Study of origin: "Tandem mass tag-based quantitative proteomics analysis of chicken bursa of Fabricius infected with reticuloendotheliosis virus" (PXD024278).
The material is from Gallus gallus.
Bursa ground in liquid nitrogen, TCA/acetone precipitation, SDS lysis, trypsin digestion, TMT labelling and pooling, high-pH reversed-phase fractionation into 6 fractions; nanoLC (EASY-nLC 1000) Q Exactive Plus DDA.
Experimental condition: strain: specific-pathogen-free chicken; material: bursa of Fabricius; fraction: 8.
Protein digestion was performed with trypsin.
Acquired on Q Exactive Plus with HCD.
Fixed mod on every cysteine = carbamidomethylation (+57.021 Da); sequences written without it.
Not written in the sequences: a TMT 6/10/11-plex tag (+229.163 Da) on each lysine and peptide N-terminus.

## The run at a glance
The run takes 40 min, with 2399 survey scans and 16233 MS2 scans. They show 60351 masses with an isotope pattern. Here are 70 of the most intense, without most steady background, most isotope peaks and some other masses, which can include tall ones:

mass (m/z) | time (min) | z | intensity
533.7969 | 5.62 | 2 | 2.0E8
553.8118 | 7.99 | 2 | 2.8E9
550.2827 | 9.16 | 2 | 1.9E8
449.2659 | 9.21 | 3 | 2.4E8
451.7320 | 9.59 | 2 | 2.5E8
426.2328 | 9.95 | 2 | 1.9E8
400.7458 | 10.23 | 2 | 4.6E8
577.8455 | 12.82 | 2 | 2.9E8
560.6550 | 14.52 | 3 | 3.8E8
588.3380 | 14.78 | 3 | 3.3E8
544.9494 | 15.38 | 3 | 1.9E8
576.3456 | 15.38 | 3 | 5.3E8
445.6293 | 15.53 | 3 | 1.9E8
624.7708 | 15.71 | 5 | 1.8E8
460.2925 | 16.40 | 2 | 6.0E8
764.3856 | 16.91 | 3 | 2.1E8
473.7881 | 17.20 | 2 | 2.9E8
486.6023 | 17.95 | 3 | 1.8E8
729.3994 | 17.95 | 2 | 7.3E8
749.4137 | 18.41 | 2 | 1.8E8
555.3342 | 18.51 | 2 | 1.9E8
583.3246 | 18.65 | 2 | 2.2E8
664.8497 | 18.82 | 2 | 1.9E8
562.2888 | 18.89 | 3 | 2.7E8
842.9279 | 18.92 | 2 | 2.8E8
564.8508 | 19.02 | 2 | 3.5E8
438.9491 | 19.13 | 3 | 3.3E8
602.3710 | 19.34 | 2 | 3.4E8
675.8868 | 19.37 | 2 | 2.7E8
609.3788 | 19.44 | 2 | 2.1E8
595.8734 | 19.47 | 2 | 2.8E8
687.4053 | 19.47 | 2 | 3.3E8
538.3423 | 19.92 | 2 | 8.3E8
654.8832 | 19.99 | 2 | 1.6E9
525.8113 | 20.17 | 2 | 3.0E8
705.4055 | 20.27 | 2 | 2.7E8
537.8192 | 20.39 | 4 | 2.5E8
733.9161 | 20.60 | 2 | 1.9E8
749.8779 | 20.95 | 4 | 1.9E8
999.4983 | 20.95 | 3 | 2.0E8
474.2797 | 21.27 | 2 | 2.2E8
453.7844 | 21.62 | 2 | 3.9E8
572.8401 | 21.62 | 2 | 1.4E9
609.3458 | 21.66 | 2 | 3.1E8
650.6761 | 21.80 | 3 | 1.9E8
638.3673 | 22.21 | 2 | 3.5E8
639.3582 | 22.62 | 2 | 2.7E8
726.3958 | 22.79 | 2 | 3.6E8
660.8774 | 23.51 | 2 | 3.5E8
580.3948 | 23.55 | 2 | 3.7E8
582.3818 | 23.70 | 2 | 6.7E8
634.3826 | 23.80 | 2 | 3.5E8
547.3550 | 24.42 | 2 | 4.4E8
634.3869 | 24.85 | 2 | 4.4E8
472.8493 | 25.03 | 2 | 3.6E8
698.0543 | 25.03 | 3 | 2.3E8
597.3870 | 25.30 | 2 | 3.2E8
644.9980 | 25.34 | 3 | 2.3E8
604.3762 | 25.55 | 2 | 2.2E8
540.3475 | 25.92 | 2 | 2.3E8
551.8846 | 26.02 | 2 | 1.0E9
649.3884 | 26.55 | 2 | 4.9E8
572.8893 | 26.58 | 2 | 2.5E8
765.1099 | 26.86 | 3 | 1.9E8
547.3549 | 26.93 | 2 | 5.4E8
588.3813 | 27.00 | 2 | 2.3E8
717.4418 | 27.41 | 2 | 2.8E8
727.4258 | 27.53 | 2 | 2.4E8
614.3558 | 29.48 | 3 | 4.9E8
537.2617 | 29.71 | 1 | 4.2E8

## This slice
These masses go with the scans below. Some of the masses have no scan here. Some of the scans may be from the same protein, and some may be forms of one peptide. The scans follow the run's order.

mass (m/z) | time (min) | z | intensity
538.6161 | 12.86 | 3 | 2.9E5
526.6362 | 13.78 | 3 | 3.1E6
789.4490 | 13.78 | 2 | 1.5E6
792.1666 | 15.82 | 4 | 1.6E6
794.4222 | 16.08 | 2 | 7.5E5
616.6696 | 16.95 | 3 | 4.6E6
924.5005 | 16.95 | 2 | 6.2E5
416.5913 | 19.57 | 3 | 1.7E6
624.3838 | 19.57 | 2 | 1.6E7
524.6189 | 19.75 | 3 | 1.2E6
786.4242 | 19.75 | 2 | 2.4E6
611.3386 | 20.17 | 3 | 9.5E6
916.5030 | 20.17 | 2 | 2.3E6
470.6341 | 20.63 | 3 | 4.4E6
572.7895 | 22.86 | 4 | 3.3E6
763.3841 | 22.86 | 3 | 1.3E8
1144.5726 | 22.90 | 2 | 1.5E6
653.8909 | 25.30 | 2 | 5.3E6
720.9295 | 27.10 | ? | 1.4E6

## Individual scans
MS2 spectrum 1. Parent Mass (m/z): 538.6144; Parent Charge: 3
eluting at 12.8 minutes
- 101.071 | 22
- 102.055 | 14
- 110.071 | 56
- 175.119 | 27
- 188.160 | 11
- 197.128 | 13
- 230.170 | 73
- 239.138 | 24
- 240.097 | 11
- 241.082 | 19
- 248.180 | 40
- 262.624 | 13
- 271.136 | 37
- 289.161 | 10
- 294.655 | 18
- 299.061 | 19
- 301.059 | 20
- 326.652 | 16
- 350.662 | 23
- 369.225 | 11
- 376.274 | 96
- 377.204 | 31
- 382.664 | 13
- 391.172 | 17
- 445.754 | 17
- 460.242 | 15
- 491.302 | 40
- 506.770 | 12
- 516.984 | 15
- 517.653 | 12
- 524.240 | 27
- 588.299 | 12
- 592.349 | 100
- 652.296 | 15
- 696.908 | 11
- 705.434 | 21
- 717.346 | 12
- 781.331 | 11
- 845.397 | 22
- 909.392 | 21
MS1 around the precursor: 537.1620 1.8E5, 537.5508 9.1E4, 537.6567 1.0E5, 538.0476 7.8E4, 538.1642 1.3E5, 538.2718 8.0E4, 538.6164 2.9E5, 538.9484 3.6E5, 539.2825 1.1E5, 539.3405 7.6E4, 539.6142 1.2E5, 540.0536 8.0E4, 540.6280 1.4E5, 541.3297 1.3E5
Labelled peaks:
- 376.274: y1 +K
- 491.302: y2 +D
- 592.349: y3 +T
- 705.434: y4 +I
- 377.204: b1 +M(ox)
- 524.240: b2 +M(ox)
- 652.296: b3 +Q
- 781.331: b4 +E
- 909.392: b5 +Q
- 460.242: b2-CH4SO
- 588.299: b3-CH4SO
- 717.346: b4-CH4SO
- 845.397: b5-CH4SO
- 101.071: Q immonium
- 102.055: E immonium
- 230.170: tag ion
Best match: M(ox)M(ox)QEQITDK
Confidence: confident, 99%
Not ruled out: nothing close
Source protein: Pre-mRNA-splicing factor CWC22 homolog (CWC22, Q5ZKA3)

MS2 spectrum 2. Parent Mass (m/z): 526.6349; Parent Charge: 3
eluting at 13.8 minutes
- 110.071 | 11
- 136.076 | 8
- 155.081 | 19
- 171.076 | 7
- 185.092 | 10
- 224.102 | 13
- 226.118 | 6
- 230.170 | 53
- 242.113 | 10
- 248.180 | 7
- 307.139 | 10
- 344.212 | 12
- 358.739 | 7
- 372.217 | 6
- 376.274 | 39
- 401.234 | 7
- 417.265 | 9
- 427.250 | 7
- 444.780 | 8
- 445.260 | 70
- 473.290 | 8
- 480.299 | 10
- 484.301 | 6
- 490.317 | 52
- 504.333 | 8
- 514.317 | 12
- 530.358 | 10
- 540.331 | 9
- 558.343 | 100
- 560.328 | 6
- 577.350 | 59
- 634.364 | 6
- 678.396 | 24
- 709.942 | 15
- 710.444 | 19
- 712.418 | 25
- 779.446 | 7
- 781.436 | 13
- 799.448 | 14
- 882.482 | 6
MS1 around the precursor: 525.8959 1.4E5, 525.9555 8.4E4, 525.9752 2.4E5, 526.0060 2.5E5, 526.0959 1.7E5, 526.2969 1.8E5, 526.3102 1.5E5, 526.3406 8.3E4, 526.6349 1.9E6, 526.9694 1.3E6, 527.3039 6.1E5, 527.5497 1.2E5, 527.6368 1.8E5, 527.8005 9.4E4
Labelled peaks:
- 376.274: y1 +K
- 490.317: y2 +N
- 577.350: y3 +S
- 678.396: y4 +T
- 779.446: y5 +T
- 344.212: b1 +N
- 445.260: b2 +T
- 558.343: b3 +L
- 712.418: b5 +PG
- 799.448: b6 +S
- 473.290: y2-NH3
- 560.328: y3-NH3
- 427.250: b2-H2O
- 540.331: b3-H2O
- 781.436: b6-H2O
- 882.482: b7-H2O
- 417.265: a2
- 155.081: int. PG
- 224.102: int. PGS-H2O
- 242.113: int. PGS
- 230.170: tag ion
Best match: NTLPGSTTSNK
Confidence: confident, 99%
Not ruled out: nothing close
Source protein: Trinucleotide repeat containing adaptor 6B (A0A8V0YHR3)

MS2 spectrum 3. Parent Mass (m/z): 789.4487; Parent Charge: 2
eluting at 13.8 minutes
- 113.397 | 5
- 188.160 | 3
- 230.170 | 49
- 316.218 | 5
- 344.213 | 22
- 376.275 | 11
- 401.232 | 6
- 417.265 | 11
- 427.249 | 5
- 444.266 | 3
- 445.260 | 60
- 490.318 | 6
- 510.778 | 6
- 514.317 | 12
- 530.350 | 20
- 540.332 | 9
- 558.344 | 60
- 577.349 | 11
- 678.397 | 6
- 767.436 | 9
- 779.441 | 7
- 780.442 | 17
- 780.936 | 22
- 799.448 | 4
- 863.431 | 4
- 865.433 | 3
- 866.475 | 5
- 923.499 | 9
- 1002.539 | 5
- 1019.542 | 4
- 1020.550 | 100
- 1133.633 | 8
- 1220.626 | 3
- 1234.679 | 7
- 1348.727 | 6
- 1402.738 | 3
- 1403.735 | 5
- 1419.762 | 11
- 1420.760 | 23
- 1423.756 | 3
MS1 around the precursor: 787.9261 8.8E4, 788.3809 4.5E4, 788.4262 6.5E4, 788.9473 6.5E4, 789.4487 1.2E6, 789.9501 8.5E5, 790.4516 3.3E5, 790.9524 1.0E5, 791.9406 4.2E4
Same neutral mass as scan 2, in a different charge state and at about the same time. The peaks in common include scan 2's b2, b3, b6, y1, y2, y3, y4 and y5.
Labelled peaks:
- 376.275: y1 +K
- 490.318: y2 +N
- 577.349: y3 +S
- 678.397: y4 +T
- 779.441: y5 +T
- 866.475: y6 +S
- 923.499: y7 +G
- 1020.550: y8 +P
- 510.778: y8 2+
- 1133.633: y9 +L
- 1234.679: y10 +T
- 344.213: b1 +N
- 445.260: b2 +T
- 558.344: b3 +L
- 799.448: b6 +PGS
- 1002.539: y8-H2O
- 427.249: b2-H2O
- 540.332: b3-H2O
- 316.218: a1
- 417.265: a2
- 530.350: a3
- 780.442: parent-H2O 2+
- 780.936: parent-NH3 2+
- 230.170: tag ion
Best match: NTLPGSTTSNK
Confidence: confident, 99%
Not ruled out: nothing close
Source protein: Trinucleotide repeat containing adaptor 6B (A0A8V0YHR3)

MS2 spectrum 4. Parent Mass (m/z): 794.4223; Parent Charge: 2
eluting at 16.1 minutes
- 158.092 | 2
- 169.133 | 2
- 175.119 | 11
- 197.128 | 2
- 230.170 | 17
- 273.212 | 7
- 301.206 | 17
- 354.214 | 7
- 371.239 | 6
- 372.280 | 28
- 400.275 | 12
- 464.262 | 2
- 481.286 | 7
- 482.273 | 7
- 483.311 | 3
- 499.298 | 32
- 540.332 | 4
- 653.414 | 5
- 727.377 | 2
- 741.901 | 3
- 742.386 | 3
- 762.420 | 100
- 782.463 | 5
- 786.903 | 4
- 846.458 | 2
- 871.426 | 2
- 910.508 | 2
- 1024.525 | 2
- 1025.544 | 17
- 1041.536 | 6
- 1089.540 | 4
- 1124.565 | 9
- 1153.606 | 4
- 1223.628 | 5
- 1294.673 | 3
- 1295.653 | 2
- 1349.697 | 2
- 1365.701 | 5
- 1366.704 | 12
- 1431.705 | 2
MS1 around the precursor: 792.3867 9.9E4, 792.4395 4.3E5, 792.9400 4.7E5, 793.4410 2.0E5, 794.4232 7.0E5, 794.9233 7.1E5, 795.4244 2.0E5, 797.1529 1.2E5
Labelled peaks:
- 175.119: y1 +R
- 371.239: y3 +PV
- 499.298: y4 +Q
- 742.386: y6 +QD
- 871.426: y7 +E
- 1041.536: y9 +GL
- 301.206: b1 +A
- 400.275: b2 +V
- 846.458: b6
- 1089.540: b8 +QD
- 158.092: y1-NH3
- 354.214: y3-NH3
- 481.286: y4-H2O
- 482.273: y4-NH3
- 1124.565: y10-CH4SO
- 1223.628: y11-CH4SO
- 483.311: b3-CH4SO
- 540.332: b4-CH4SO
- 653.414: b5-CH4SO
- 782.463: b6-CH4SO
- 1025.544: b8-CH4SO
- 1153.606: b9-CH4SO
- 273.212: a1
- 372.280: a2
- 762.420: parent-CH4SO 2+
- 169.133: int. PV-CO
- 197.128: int. PV
- 230.170: tag ion
Best match: AVM(ox)GLEQDQPVR
Confidence: confident, 99%
Not ruled out: nothing close
Source protein: ZPR1 zinc finger (ZPR1, A0A8V0ZZK0)

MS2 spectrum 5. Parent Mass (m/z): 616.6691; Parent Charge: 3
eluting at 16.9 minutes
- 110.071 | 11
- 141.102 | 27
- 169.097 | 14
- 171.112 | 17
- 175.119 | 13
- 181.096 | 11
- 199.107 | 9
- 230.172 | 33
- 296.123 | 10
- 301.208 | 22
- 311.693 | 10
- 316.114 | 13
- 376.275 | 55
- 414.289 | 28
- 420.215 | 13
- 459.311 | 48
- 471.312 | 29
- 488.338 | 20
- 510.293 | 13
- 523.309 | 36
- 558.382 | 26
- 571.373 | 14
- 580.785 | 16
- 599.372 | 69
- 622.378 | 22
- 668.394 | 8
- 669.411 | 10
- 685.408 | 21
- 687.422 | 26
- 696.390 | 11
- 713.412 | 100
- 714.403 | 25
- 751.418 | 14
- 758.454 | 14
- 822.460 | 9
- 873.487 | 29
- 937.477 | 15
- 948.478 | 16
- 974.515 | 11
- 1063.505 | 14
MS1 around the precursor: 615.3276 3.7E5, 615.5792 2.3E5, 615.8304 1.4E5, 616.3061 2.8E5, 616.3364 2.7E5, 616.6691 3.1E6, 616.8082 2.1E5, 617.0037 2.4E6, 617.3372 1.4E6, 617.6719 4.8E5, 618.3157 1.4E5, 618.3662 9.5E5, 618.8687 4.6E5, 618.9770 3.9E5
Labelled peaks:
- 376.275: y1 +K
- 523.309: y2 +M(ox)
- 622.378: y3 +V
- 311.693: y3 2+
- 751.418: y4 +E
- 822.460: y5 +A
- 937.477: y6 +N(deam)
- 301.208: b1 +A
- 414.289: b2 +L
- 471.312: b3 +G
- 599.372: b4 +Q
- 713.412: b5 +N
- 459.311: y2-CH4SO
- 558.382: y3-CH4SO
- 687.422: y4-CH4SO
- 758.454: y5-CH4SO
- 873.487: y6-CH4SO
- 696.390: b5-NH3
- 571.373: a4
- 171.112: int. LG
- 181.096: int. PT-H2O
- 199.107: int. PT
- 316.114: int. N(deam)AE
Best match: ALGQNPTN(deam)AEVM(ox)K
Confidence: fairly confident, 90%
Not ruled out: nothing close
Source protein: Myosin light polypeptide 6 (MYL6, P02607)

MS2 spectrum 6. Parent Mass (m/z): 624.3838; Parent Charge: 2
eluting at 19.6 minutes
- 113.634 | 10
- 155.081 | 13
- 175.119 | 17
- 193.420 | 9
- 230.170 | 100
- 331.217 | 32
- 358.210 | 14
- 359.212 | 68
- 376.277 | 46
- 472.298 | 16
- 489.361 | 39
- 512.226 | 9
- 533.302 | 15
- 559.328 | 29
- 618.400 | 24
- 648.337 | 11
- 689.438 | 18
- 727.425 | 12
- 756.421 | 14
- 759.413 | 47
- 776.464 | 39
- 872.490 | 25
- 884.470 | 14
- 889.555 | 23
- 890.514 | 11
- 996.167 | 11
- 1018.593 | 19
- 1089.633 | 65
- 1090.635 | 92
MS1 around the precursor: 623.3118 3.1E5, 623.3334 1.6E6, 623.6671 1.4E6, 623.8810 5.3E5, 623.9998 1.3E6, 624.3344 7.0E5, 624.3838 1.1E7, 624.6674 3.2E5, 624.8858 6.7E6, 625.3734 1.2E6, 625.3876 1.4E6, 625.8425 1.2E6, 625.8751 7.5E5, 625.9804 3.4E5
Labelled peaks:
- 376.277: y1 +K
- 489.361: y2 +I
- 618.400: y3 +E
- 689.438: y4 +A
- 776.464: y5 +S
- 889.555: y6 +L
- 359.212: b1 +E
- 472.298: b2 +L
- 559.328: b3 +S
- 759.413: b5 +AE
- 872.490: b6 +I
- 331.217: a1
- 230.170: tag ion
Best match: ELSAEIK
Confidence: confident, 99%
Not ruled out: nothing close
Source protein: C19orf12 homolog (C19orf12, F1NQ90)

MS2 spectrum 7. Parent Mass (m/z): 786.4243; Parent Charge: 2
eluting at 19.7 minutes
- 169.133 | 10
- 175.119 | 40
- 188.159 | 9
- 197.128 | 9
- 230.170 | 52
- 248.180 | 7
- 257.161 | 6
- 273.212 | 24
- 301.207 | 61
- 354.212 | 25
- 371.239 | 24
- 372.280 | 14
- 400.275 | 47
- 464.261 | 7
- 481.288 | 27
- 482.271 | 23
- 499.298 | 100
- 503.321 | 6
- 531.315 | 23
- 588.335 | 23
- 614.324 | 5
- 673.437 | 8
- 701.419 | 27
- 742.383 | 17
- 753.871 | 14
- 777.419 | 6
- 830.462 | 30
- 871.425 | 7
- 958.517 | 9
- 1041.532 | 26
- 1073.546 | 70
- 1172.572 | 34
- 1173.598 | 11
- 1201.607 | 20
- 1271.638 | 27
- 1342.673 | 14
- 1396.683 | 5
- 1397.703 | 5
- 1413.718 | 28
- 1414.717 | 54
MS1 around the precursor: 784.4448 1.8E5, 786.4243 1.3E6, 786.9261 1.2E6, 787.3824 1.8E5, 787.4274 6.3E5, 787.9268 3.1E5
Compared with scan 4, this peptide measures about 16.00 Da lighter. Shared peaks include that scan's b1, b2, y1, y3, y4, y6, y7 and y9. Shifted by that mass: scan 4's b6 to 830.462, b8 to 1073.546.
Labelled peaks:
- 175.119: y1 +R
- 371.239: y3 +PV
- 499.298: y4 +Q
- 614.324: y5 +D
- 742.383: y6 +Q
- 871.425: y7 +E
- 1041.532: y9 +GL
- 1172.572: y10 +M
- 1271.638: y11 +V
- 301.207: b1 +A
- 400.275: b2 +V
- 531.315: b3 +M
- 588.335: b4 +G
- 701.419: b5 +L
- 830.462: b6 +E
- 958.517: b7 +Q
- 1073.546: b8 +D
- 1201.607: b9 +Q
- 257.161: y2-NH3
- 354.212: y3-NH3
- 481.288: y4-H2O
- 482.271: y4-NH3
- 273.212: a1
- 372.280: a2
- 503.321: a3
- 777.419: parent-H2O 2+
- 169.133: int. PV-CO
- 197.128: int. PV
- 230.170: tag ion
Best match: AVMGLEQDQPVR
Confidence: confident, 99%
Not ruled out: nothing close
Source protein: ZPR1 zinc finger (ZPR1, A0A8V0ZZK0)

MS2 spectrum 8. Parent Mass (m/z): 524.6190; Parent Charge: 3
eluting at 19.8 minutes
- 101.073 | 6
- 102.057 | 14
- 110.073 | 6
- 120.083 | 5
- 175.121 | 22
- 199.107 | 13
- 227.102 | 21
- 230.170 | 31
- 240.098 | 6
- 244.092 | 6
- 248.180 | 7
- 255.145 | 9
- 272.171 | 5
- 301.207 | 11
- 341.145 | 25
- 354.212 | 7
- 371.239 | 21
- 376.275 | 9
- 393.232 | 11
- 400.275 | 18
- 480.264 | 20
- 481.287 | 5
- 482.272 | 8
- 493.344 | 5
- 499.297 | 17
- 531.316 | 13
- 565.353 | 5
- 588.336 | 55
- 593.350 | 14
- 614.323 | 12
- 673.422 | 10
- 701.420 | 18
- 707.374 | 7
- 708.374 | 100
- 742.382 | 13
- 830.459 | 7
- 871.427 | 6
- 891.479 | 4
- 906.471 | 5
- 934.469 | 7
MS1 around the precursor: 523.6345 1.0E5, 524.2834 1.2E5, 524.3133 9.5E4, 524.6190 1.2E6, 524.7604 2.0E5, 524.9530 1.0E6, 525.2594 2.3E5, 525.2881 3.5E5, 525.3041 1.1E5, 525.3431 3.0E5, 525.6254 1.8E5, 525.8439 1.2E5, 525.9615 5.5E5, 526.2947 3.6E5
Same neutral mass as scan 7, at another charge and at about the same time. Recurring here: scan 7's b5, b6, y1, y3, y4, y5, y6 and y7.
Labelled peaks:
- 175.121: y1 +R
- 371.239: y3 +PV
- 499.297: y4 +Q
- 614.323: y5 +D
- 742.382: y6 +Q
- 871.427: y7 +E
- 301.207: b1 +A
- 400.275: b2 +V
- 531.316: b3 +M
- 588.336: b4 +G
- 701.420: b5 +L
- 830.459: b6 +E
- 354.212: y3-NH3
- 481.287: y4-H2O
- 482.272: y4-NH3
- 673.422: a5
- 341.145: int. DQP
- 230.170: tag ion
Best match: AVMGLEQDQPVR
Confidence: confident, 99%
Not ruled out: nothing close
Source protein: ZPR1 zinc finger (ZPR1, A0A8V0ZZK0)

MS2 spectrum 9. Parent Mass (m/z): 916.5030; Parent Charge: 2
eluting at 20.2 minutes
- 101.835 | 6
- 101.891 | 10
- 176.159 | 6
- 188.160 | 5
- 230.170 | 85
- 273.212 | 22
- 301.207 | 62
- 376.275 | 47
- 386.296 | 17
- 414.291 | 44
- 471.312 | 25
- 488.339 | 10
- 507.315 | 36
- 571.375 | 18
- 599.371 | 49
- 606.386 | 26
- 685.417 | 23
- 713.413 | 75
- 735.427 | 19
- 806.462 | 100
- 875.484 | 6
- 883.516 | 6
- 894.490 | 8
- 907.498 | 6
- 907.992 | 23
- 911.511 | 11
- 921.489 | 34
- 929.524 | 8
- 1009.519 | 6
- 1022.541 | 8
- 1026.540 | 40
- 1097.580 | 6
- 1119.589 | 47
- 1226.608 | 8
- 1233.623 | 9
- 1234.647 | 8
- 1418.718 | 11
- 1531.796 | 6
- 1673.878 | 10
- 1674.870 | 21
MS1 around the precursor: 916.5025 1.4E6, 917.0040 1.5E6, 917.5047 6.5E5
Relative to scan 5, this peptide measures about 15.99 Da lighter. Shared peaks include scan 5's b1, b2, b3, b4, b5 and y1. Moved by the same mass: scan 5's y2 to 507.315, y3 to 606.386, y4 to 735.427, y5 to 806.462, y6 to 921.489.
Labelled peaks:
- 376.275: y1 +K
- 507.315: y2 +M
- 606.386: y3 +V
- 735.427: y4 +E
- 806.462: y5 +A
- 921.489: y6 +N(deam)
- 1022.541: y7 +T
- 1119.589: y8 +P
- 1233.623: y9 +N
- 1418.718: y11 +GQ
- 1531.796: y12 +L
- 301.207: b1 +A
- 414.291: b2 +L
- 471.312: b3 +G
- 599.371: b4 +Q
- 713.413: b5 +N
- 911.511: b7 +PT
- 1026.540: b8 +N(deam)
- 1097.580: b9 +A
- 1226.608: b10 +E
- 894.490: b7-NH3
- 1009.519: b8-NH3
- 273.212: a1
- 386.296: a2
- 571.375: a4
- 685.417: a5
- 883.516: a7
- 907.498: parent-H2O 2+
- 907.992: parent-NH3 2+
- 230.170: tag ion
Best match: ALGQNPTN(deam)AEVMK
Confidence: confident, 99%
Not ruled out: nothing close
Source protein: Myosin light polypeptide 6 (MYL6, P02607)

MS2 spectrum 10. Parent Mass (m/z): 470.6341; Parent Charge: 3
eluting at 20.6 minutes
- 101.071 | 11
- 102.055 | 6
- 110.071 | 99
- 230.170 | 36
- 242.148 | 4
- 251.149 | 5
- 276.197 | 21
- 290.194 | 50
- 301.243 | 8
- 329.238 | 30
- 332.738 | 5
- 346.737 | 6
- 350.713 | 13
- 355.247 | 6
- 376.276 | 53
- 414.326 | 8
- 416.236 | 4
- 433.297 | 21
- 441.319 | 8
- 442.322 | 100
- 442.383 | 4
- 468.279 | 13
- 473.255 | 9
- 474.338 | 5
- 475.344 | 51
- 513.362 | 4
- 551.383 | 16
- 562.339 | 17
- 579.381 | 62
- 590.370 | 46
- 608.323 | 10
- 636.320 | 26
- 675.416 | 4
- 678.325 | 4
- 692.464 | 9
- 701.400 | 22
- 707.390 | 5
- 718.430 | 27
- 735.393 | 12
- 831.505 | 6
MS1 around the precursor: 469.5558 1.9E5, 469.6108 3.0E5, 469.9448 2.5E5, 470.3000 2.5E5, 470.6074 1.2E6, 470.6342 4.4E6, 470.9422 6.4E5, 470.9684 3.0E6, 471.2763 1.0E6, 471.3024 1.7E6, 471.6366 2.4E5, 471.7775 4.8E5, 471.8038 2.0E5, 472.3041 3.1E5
Labelled peaks:
- 376.276: y1 +K
- 475.344: y2 +V
- 590.370: y3 +D
- 718.430: y4 +Q
- 831.505: y5 +L
- 329.238: b1 +V
- 442.322: b2 +L
- 579.381: b3 +H
- 290.194: b3 2+
- 692.464: b4 +L
- 346.737: b4 2+
- 468.279: b6 2+ +QD
- 701.400: y4-NH3
- 350.713: y4-H2O 2+
- 301.243: a1
- 414.326: a2
- 551.383: a3
- 242.148: int. LQ
- 251.149: int. LH
- 101.071: Q immonium
- 110.071: H immonium
- 230.170: tag ion
Best match: VLHLQDVK
Confidence: confident, 99%
Not ruled out: nothing close
Source protein: Serpin family B member 5 (SERPINB5, A0A8V0YCF4)

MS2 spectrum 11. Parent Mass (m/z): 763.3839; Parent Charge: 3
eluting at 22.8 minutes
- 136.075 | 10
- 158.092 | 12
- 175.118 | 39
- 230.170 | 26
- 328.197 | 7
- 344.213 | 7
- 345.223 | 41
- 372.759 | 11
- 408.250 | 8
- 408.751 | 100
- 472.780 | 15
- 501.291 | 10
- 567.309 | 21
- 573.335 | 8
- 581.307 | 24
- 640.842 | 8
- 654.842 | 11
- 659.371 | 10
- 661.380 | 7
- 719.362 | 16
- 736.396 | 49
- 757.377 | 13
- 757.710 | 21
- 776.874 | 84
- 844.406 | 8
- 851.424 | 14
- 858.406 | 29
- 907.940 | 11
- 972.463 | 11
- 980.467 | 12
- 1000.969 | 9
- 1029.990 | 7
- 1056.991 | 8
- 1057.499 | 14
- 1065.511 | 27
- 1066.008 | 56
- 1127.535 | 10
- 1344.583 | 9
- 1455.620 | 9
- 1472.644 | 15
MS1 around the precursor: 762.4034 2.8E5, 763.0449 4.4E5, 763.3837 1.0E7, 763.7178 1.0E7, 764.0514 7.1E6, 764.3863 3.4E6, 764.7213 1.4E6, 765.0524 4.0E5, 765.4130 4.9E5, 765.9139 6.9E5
Labelled peaks:
- 175.118: y1 +R
- 345.223: y3 +GL
- 573.335: y5 +VE
- 736.396: y6 +Y
- 851.424: y7 +D
- 980.467: y8 +E
- 1127.535: y9 +F
- 1344.583: y11 +GC
- 1472.644: y12 +Q
- 344.213: b1 +N
- 408.751: b3 2+ +KD
- 472.780: b4 2+ +Q
- 501.291: b5 2+ +G
- 581.307: b6 2+ +C
- 654.842: b7 2+ +F
- 719.362: b8 2+ +E
- 776.874: b9 2+ +D
- 858.406: b10 2+ +Y
- 907.940: b11 2+ +V
- 972.463: b12 2+ +E
- 1000.969: b13 2+ +G
- 158.092: y1-NH3
- 328.197: y3-NH3
- 1455.620: y12-NH3
- 757.377: parent-H2O 3+
- 757.710: parent-NH3 3+
- 136.075: Y immonium
- 230.170: tag ion
Best match: NKDQGCFEDYVEGLR
Confidence: confident, 99%
Not ruled out: nothing close
Source protein: Myosin light polypeptide 6 (MYL6, P02607)

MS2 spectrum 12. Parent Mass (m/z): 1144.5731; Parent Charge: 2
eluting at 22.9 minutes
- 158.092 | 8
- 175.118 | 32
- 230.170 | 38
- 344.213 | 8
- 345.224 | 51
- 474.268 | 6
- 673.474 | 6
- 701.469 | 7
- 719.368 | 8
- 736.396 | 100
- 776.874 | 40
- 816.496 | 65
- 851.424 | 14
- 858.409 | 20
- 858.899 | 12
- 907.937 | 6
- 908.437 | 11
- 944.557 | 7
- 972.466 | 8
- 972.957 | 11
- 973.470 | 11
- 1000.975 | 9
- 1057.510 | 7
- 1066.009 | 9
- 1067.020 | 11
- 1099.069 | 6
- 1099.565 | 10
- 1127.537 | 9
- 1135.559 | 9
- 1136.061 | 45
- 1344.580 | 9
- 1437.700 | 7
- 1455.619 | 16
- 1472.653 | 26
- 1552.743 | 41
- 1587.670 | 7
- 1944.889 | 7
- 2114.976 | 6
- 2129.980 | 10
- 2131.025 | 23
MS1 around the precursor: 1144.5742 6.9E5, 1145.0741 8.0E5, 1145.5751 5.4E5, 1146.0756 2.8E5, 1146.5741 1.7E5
Same neutral mass as scan 11, in a different charge state and at about the same time. Recurring here: scan 11's b13 2+, y1, y3, y6, y7, y9, y11 and y12.
Labelled peaks:
- 175.118: y1 +R
- 345.224: y3 +GL
- 474.268: y4 +E
- 736.396: y6 +YV
- 851.424: y7 +D
- 1127.537: y9 +FE
- 1344.580: y11 +GC
- 1472.653: y12 +Q
- 1587.670: y13 +D
- 972.957: y14 2+ +K
- 344.213: b1 +N
- 701.469: b2 +K
- 816.496: b3 +D
- 944.557: b4 +Q
- 1437.700: b8
- 719.368: b8 2+
- 1552.743: b9 +D
- 776.874: b9 2+
- 858.409: b10 2+ +Y
- 907.937: b11 2+ +V
- 972.466: b12 2+ +E
- 1000.975: b13 2+ +G
- 1057.510: b14 2+ +L
- 158.092: y1-NH3
- 1455.619: y12-NH3
- 673.474: a2
- 1135.559: parent-H2O 2+
- 1136.061: parent-NH3 2+
- 230.170: tag ion
- 908.437: b11 2+ M+1
Best match: NKDQGCFEDYVEGLR
Confidence: confident, 99%
Not ruled out: nothing close
Source protein: Myosin light polypeptide 6 (MYL6, P02607)

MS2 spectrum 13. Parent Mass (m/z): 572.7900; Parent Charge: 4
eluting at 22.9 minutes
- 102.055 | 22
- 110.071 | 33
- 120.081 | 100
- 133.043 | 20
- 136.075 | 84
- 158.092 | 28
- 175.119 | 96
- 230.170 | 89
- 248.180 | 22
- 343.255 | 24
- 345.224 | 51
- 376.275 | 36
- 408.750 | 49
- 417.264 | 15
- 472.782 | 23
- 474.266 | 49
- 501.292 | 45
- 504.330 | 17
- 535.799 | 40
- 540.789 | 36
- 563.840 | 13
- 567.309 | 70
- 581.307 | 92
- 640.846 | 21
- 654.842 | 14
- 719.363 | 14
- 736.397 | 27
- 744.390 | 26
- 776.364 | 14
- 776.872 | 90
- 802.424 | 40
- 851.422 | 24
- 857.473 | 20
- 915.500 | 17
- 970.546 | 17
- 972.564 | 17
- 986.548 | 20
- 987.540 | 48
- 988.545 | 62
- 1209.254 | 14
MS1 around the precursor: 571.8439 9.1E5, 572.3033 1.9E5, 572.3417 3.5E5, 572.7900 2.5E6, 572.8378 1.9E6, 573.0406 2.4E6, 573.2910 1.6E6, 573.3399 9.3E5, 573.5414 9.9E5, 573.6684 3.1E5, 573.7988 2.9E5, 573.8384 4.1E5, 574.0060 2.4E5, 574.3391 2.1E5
Same neutral mass as scan 12, at another charge and at about the same time. Shared peaks include scan 12's b8 2+, b9 2+, y1, y3, y4, y6 and y7.
Labelled peaks:
- 175.119: y1 +R
- 345.224: y3 +GL
- 474.266: y4 +E
- 736.397: y6 +YV
- 851.422: y7 +D
- 408.750: b3 2+ +NKD
- 472.782: b4 2+ +Q
- 501.292: b5 2+ +G
- 581.307: b6 2+ +C
- 654.842: b7 2+ +F
- 719.363: b8 2+ +E
- 776.872: b9 2+ +D
- 158.092: y1-NH3
- 102.055: E immonium
- 120.081: F immonium
- 133.043: C(cam) immonium
- 136.075: Y immonium
- 230.170: tag ion
Best match: NKDQGCFEDYVEGLR
Confidence: confident, 99%
Not ruled out: nothing close
Source protein: Myosin light polypeptide 6 (MYL6, P02607)

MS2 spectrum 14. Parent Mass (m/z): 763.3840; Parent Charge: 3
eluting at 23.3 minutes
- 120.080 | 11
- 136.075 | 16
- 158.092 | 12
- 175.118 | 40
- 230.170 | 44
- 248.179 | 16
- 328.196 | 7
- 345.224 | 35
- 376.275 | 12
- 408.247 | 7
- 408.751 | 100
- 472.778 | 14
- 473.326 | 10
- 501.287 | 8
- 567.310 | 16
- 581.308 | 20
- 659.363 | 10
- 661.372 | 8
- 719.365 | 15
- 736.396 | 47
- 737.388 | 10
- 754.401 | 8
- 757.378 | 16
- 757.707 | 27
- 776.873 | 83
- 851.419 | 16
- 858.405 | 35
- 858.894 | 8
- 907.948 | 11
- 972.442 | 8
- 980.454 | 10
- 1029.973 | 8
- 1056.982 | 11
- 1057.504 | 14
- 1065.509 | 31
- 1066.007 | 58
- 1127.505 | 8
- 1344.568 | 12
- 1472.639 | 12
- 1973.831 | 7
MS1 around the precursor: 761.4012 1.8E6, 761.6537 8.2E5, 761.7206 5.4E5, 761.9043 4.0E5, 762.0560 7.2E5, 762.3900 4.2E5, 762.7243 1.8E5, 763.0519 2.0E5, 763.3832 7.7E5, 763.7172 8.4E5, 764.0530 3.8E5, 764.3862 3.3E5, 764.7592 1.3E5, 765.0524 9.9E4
The same precursor as scan 11. The peaks in common include that scan's b11 2+, y1, y3, y6, y7, y8, y11 and y12.
Labelled peaks:
- 175.118: y1 +R
- 345.224: y3 +GL
- 736.396: y6 +YVE
- 851.419: y7 +D
- 980.454: y8 +E
- 1344.568: y11 +GCF
- 1472.639: y12 +Q
- 408.751: b3 2+ +NKD
- 472.778: b4 2+ +Q
- 501.287: b5 2+ +G
- 581.308: b6 2+ +C
- 719.365: b8 2+ +FE
- 776.873: b9 2+ +D
- 858.405: b10 2+ +Y
- 907.948: b11 2+ +V
- 1057.504: b14 2+ +EGL
- 158.092: y1-NH3
- 328.196: y3-NH3
- 757.378: parent-H2O 3+
- 757.707: parent-NH3 3+
- 120.080: F immonium
- 136.075: Y immonium
- 230.170: tag ion
Best match: NKDQGCFEDYVEGLR
Confidence: confident, 99%
Not ruled out: nothing close
Source protein: Myosin light polypeptide 6 (MYL6, P02607)

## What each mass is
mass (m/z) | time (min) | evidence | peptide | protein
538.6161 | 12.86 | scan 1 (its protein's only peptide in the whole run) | M(ox)M(ox)QEQITDK | CWC22 (rests on one peptide)
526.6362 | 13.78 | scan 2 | NTLPGSTTSNK | Trinucleotide repeat containing adaptor 6B (A0A8V0YHR3)
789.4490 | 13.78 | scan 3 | NTLPGSTTSNK | Trinucleotide repeat containing adaptor 6B (A0A8V0YHR3)
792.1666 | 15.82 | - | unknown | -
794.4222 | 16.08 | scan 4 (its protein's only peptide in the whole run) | AVM(ox)GLEQDQPVR | ZPR1 (rests on one peptide)
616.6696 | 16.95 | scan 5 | ALGQNPTN(deam)AEVM(ox)K | MYL6
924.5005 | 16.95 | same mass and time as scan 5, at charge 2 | ALGQNPTN(deam)AEVM(ox)K | MYL6
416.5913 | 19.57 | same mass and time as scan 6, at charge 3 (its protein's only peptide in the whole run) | ELSAEIK | C19orf12 (rests on one peptide)
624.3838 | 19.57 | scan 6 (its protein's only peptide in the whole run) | ELSAEIK | C19orf12 (rests on one peptide)
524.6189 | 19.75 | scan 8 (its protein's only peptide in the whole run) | AVMGLEQDQPVR | ZPR1 (rests on one peptide)
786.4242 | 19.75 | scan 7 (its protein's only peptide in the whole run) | AVMGLEQDQPVR | ZPR1 (rests on one peptide)
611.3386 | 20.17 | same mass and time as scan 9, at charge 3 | ALGQNPTN(deam)AEVMK | MYL6
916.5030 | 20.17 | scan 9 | ALGQNPTN(deam)AEVMK | MYL6
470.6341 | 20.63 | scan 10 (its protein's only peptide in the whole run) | VLHLQDVK | SERPINB5 (rests on one peptide)
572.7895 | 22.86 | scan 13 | NKDQGCFEDYVEGLR | MYL6
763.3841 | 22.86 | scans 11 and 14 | NKDQGCFEDYVEGLR | MYL6
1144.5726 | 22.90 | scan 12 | NKDQGCFEDYVEGLR | MYL6
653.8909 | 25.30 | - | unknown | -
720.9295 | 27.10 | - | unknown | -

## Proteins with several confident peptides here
- Scans 5, 9, 11, 12, 13 and 14: 2 peptides of Myosin light polypeptide 6 (MYL6, P02607). These scans cover residues 38-50 and 80-94 of its 151 residues.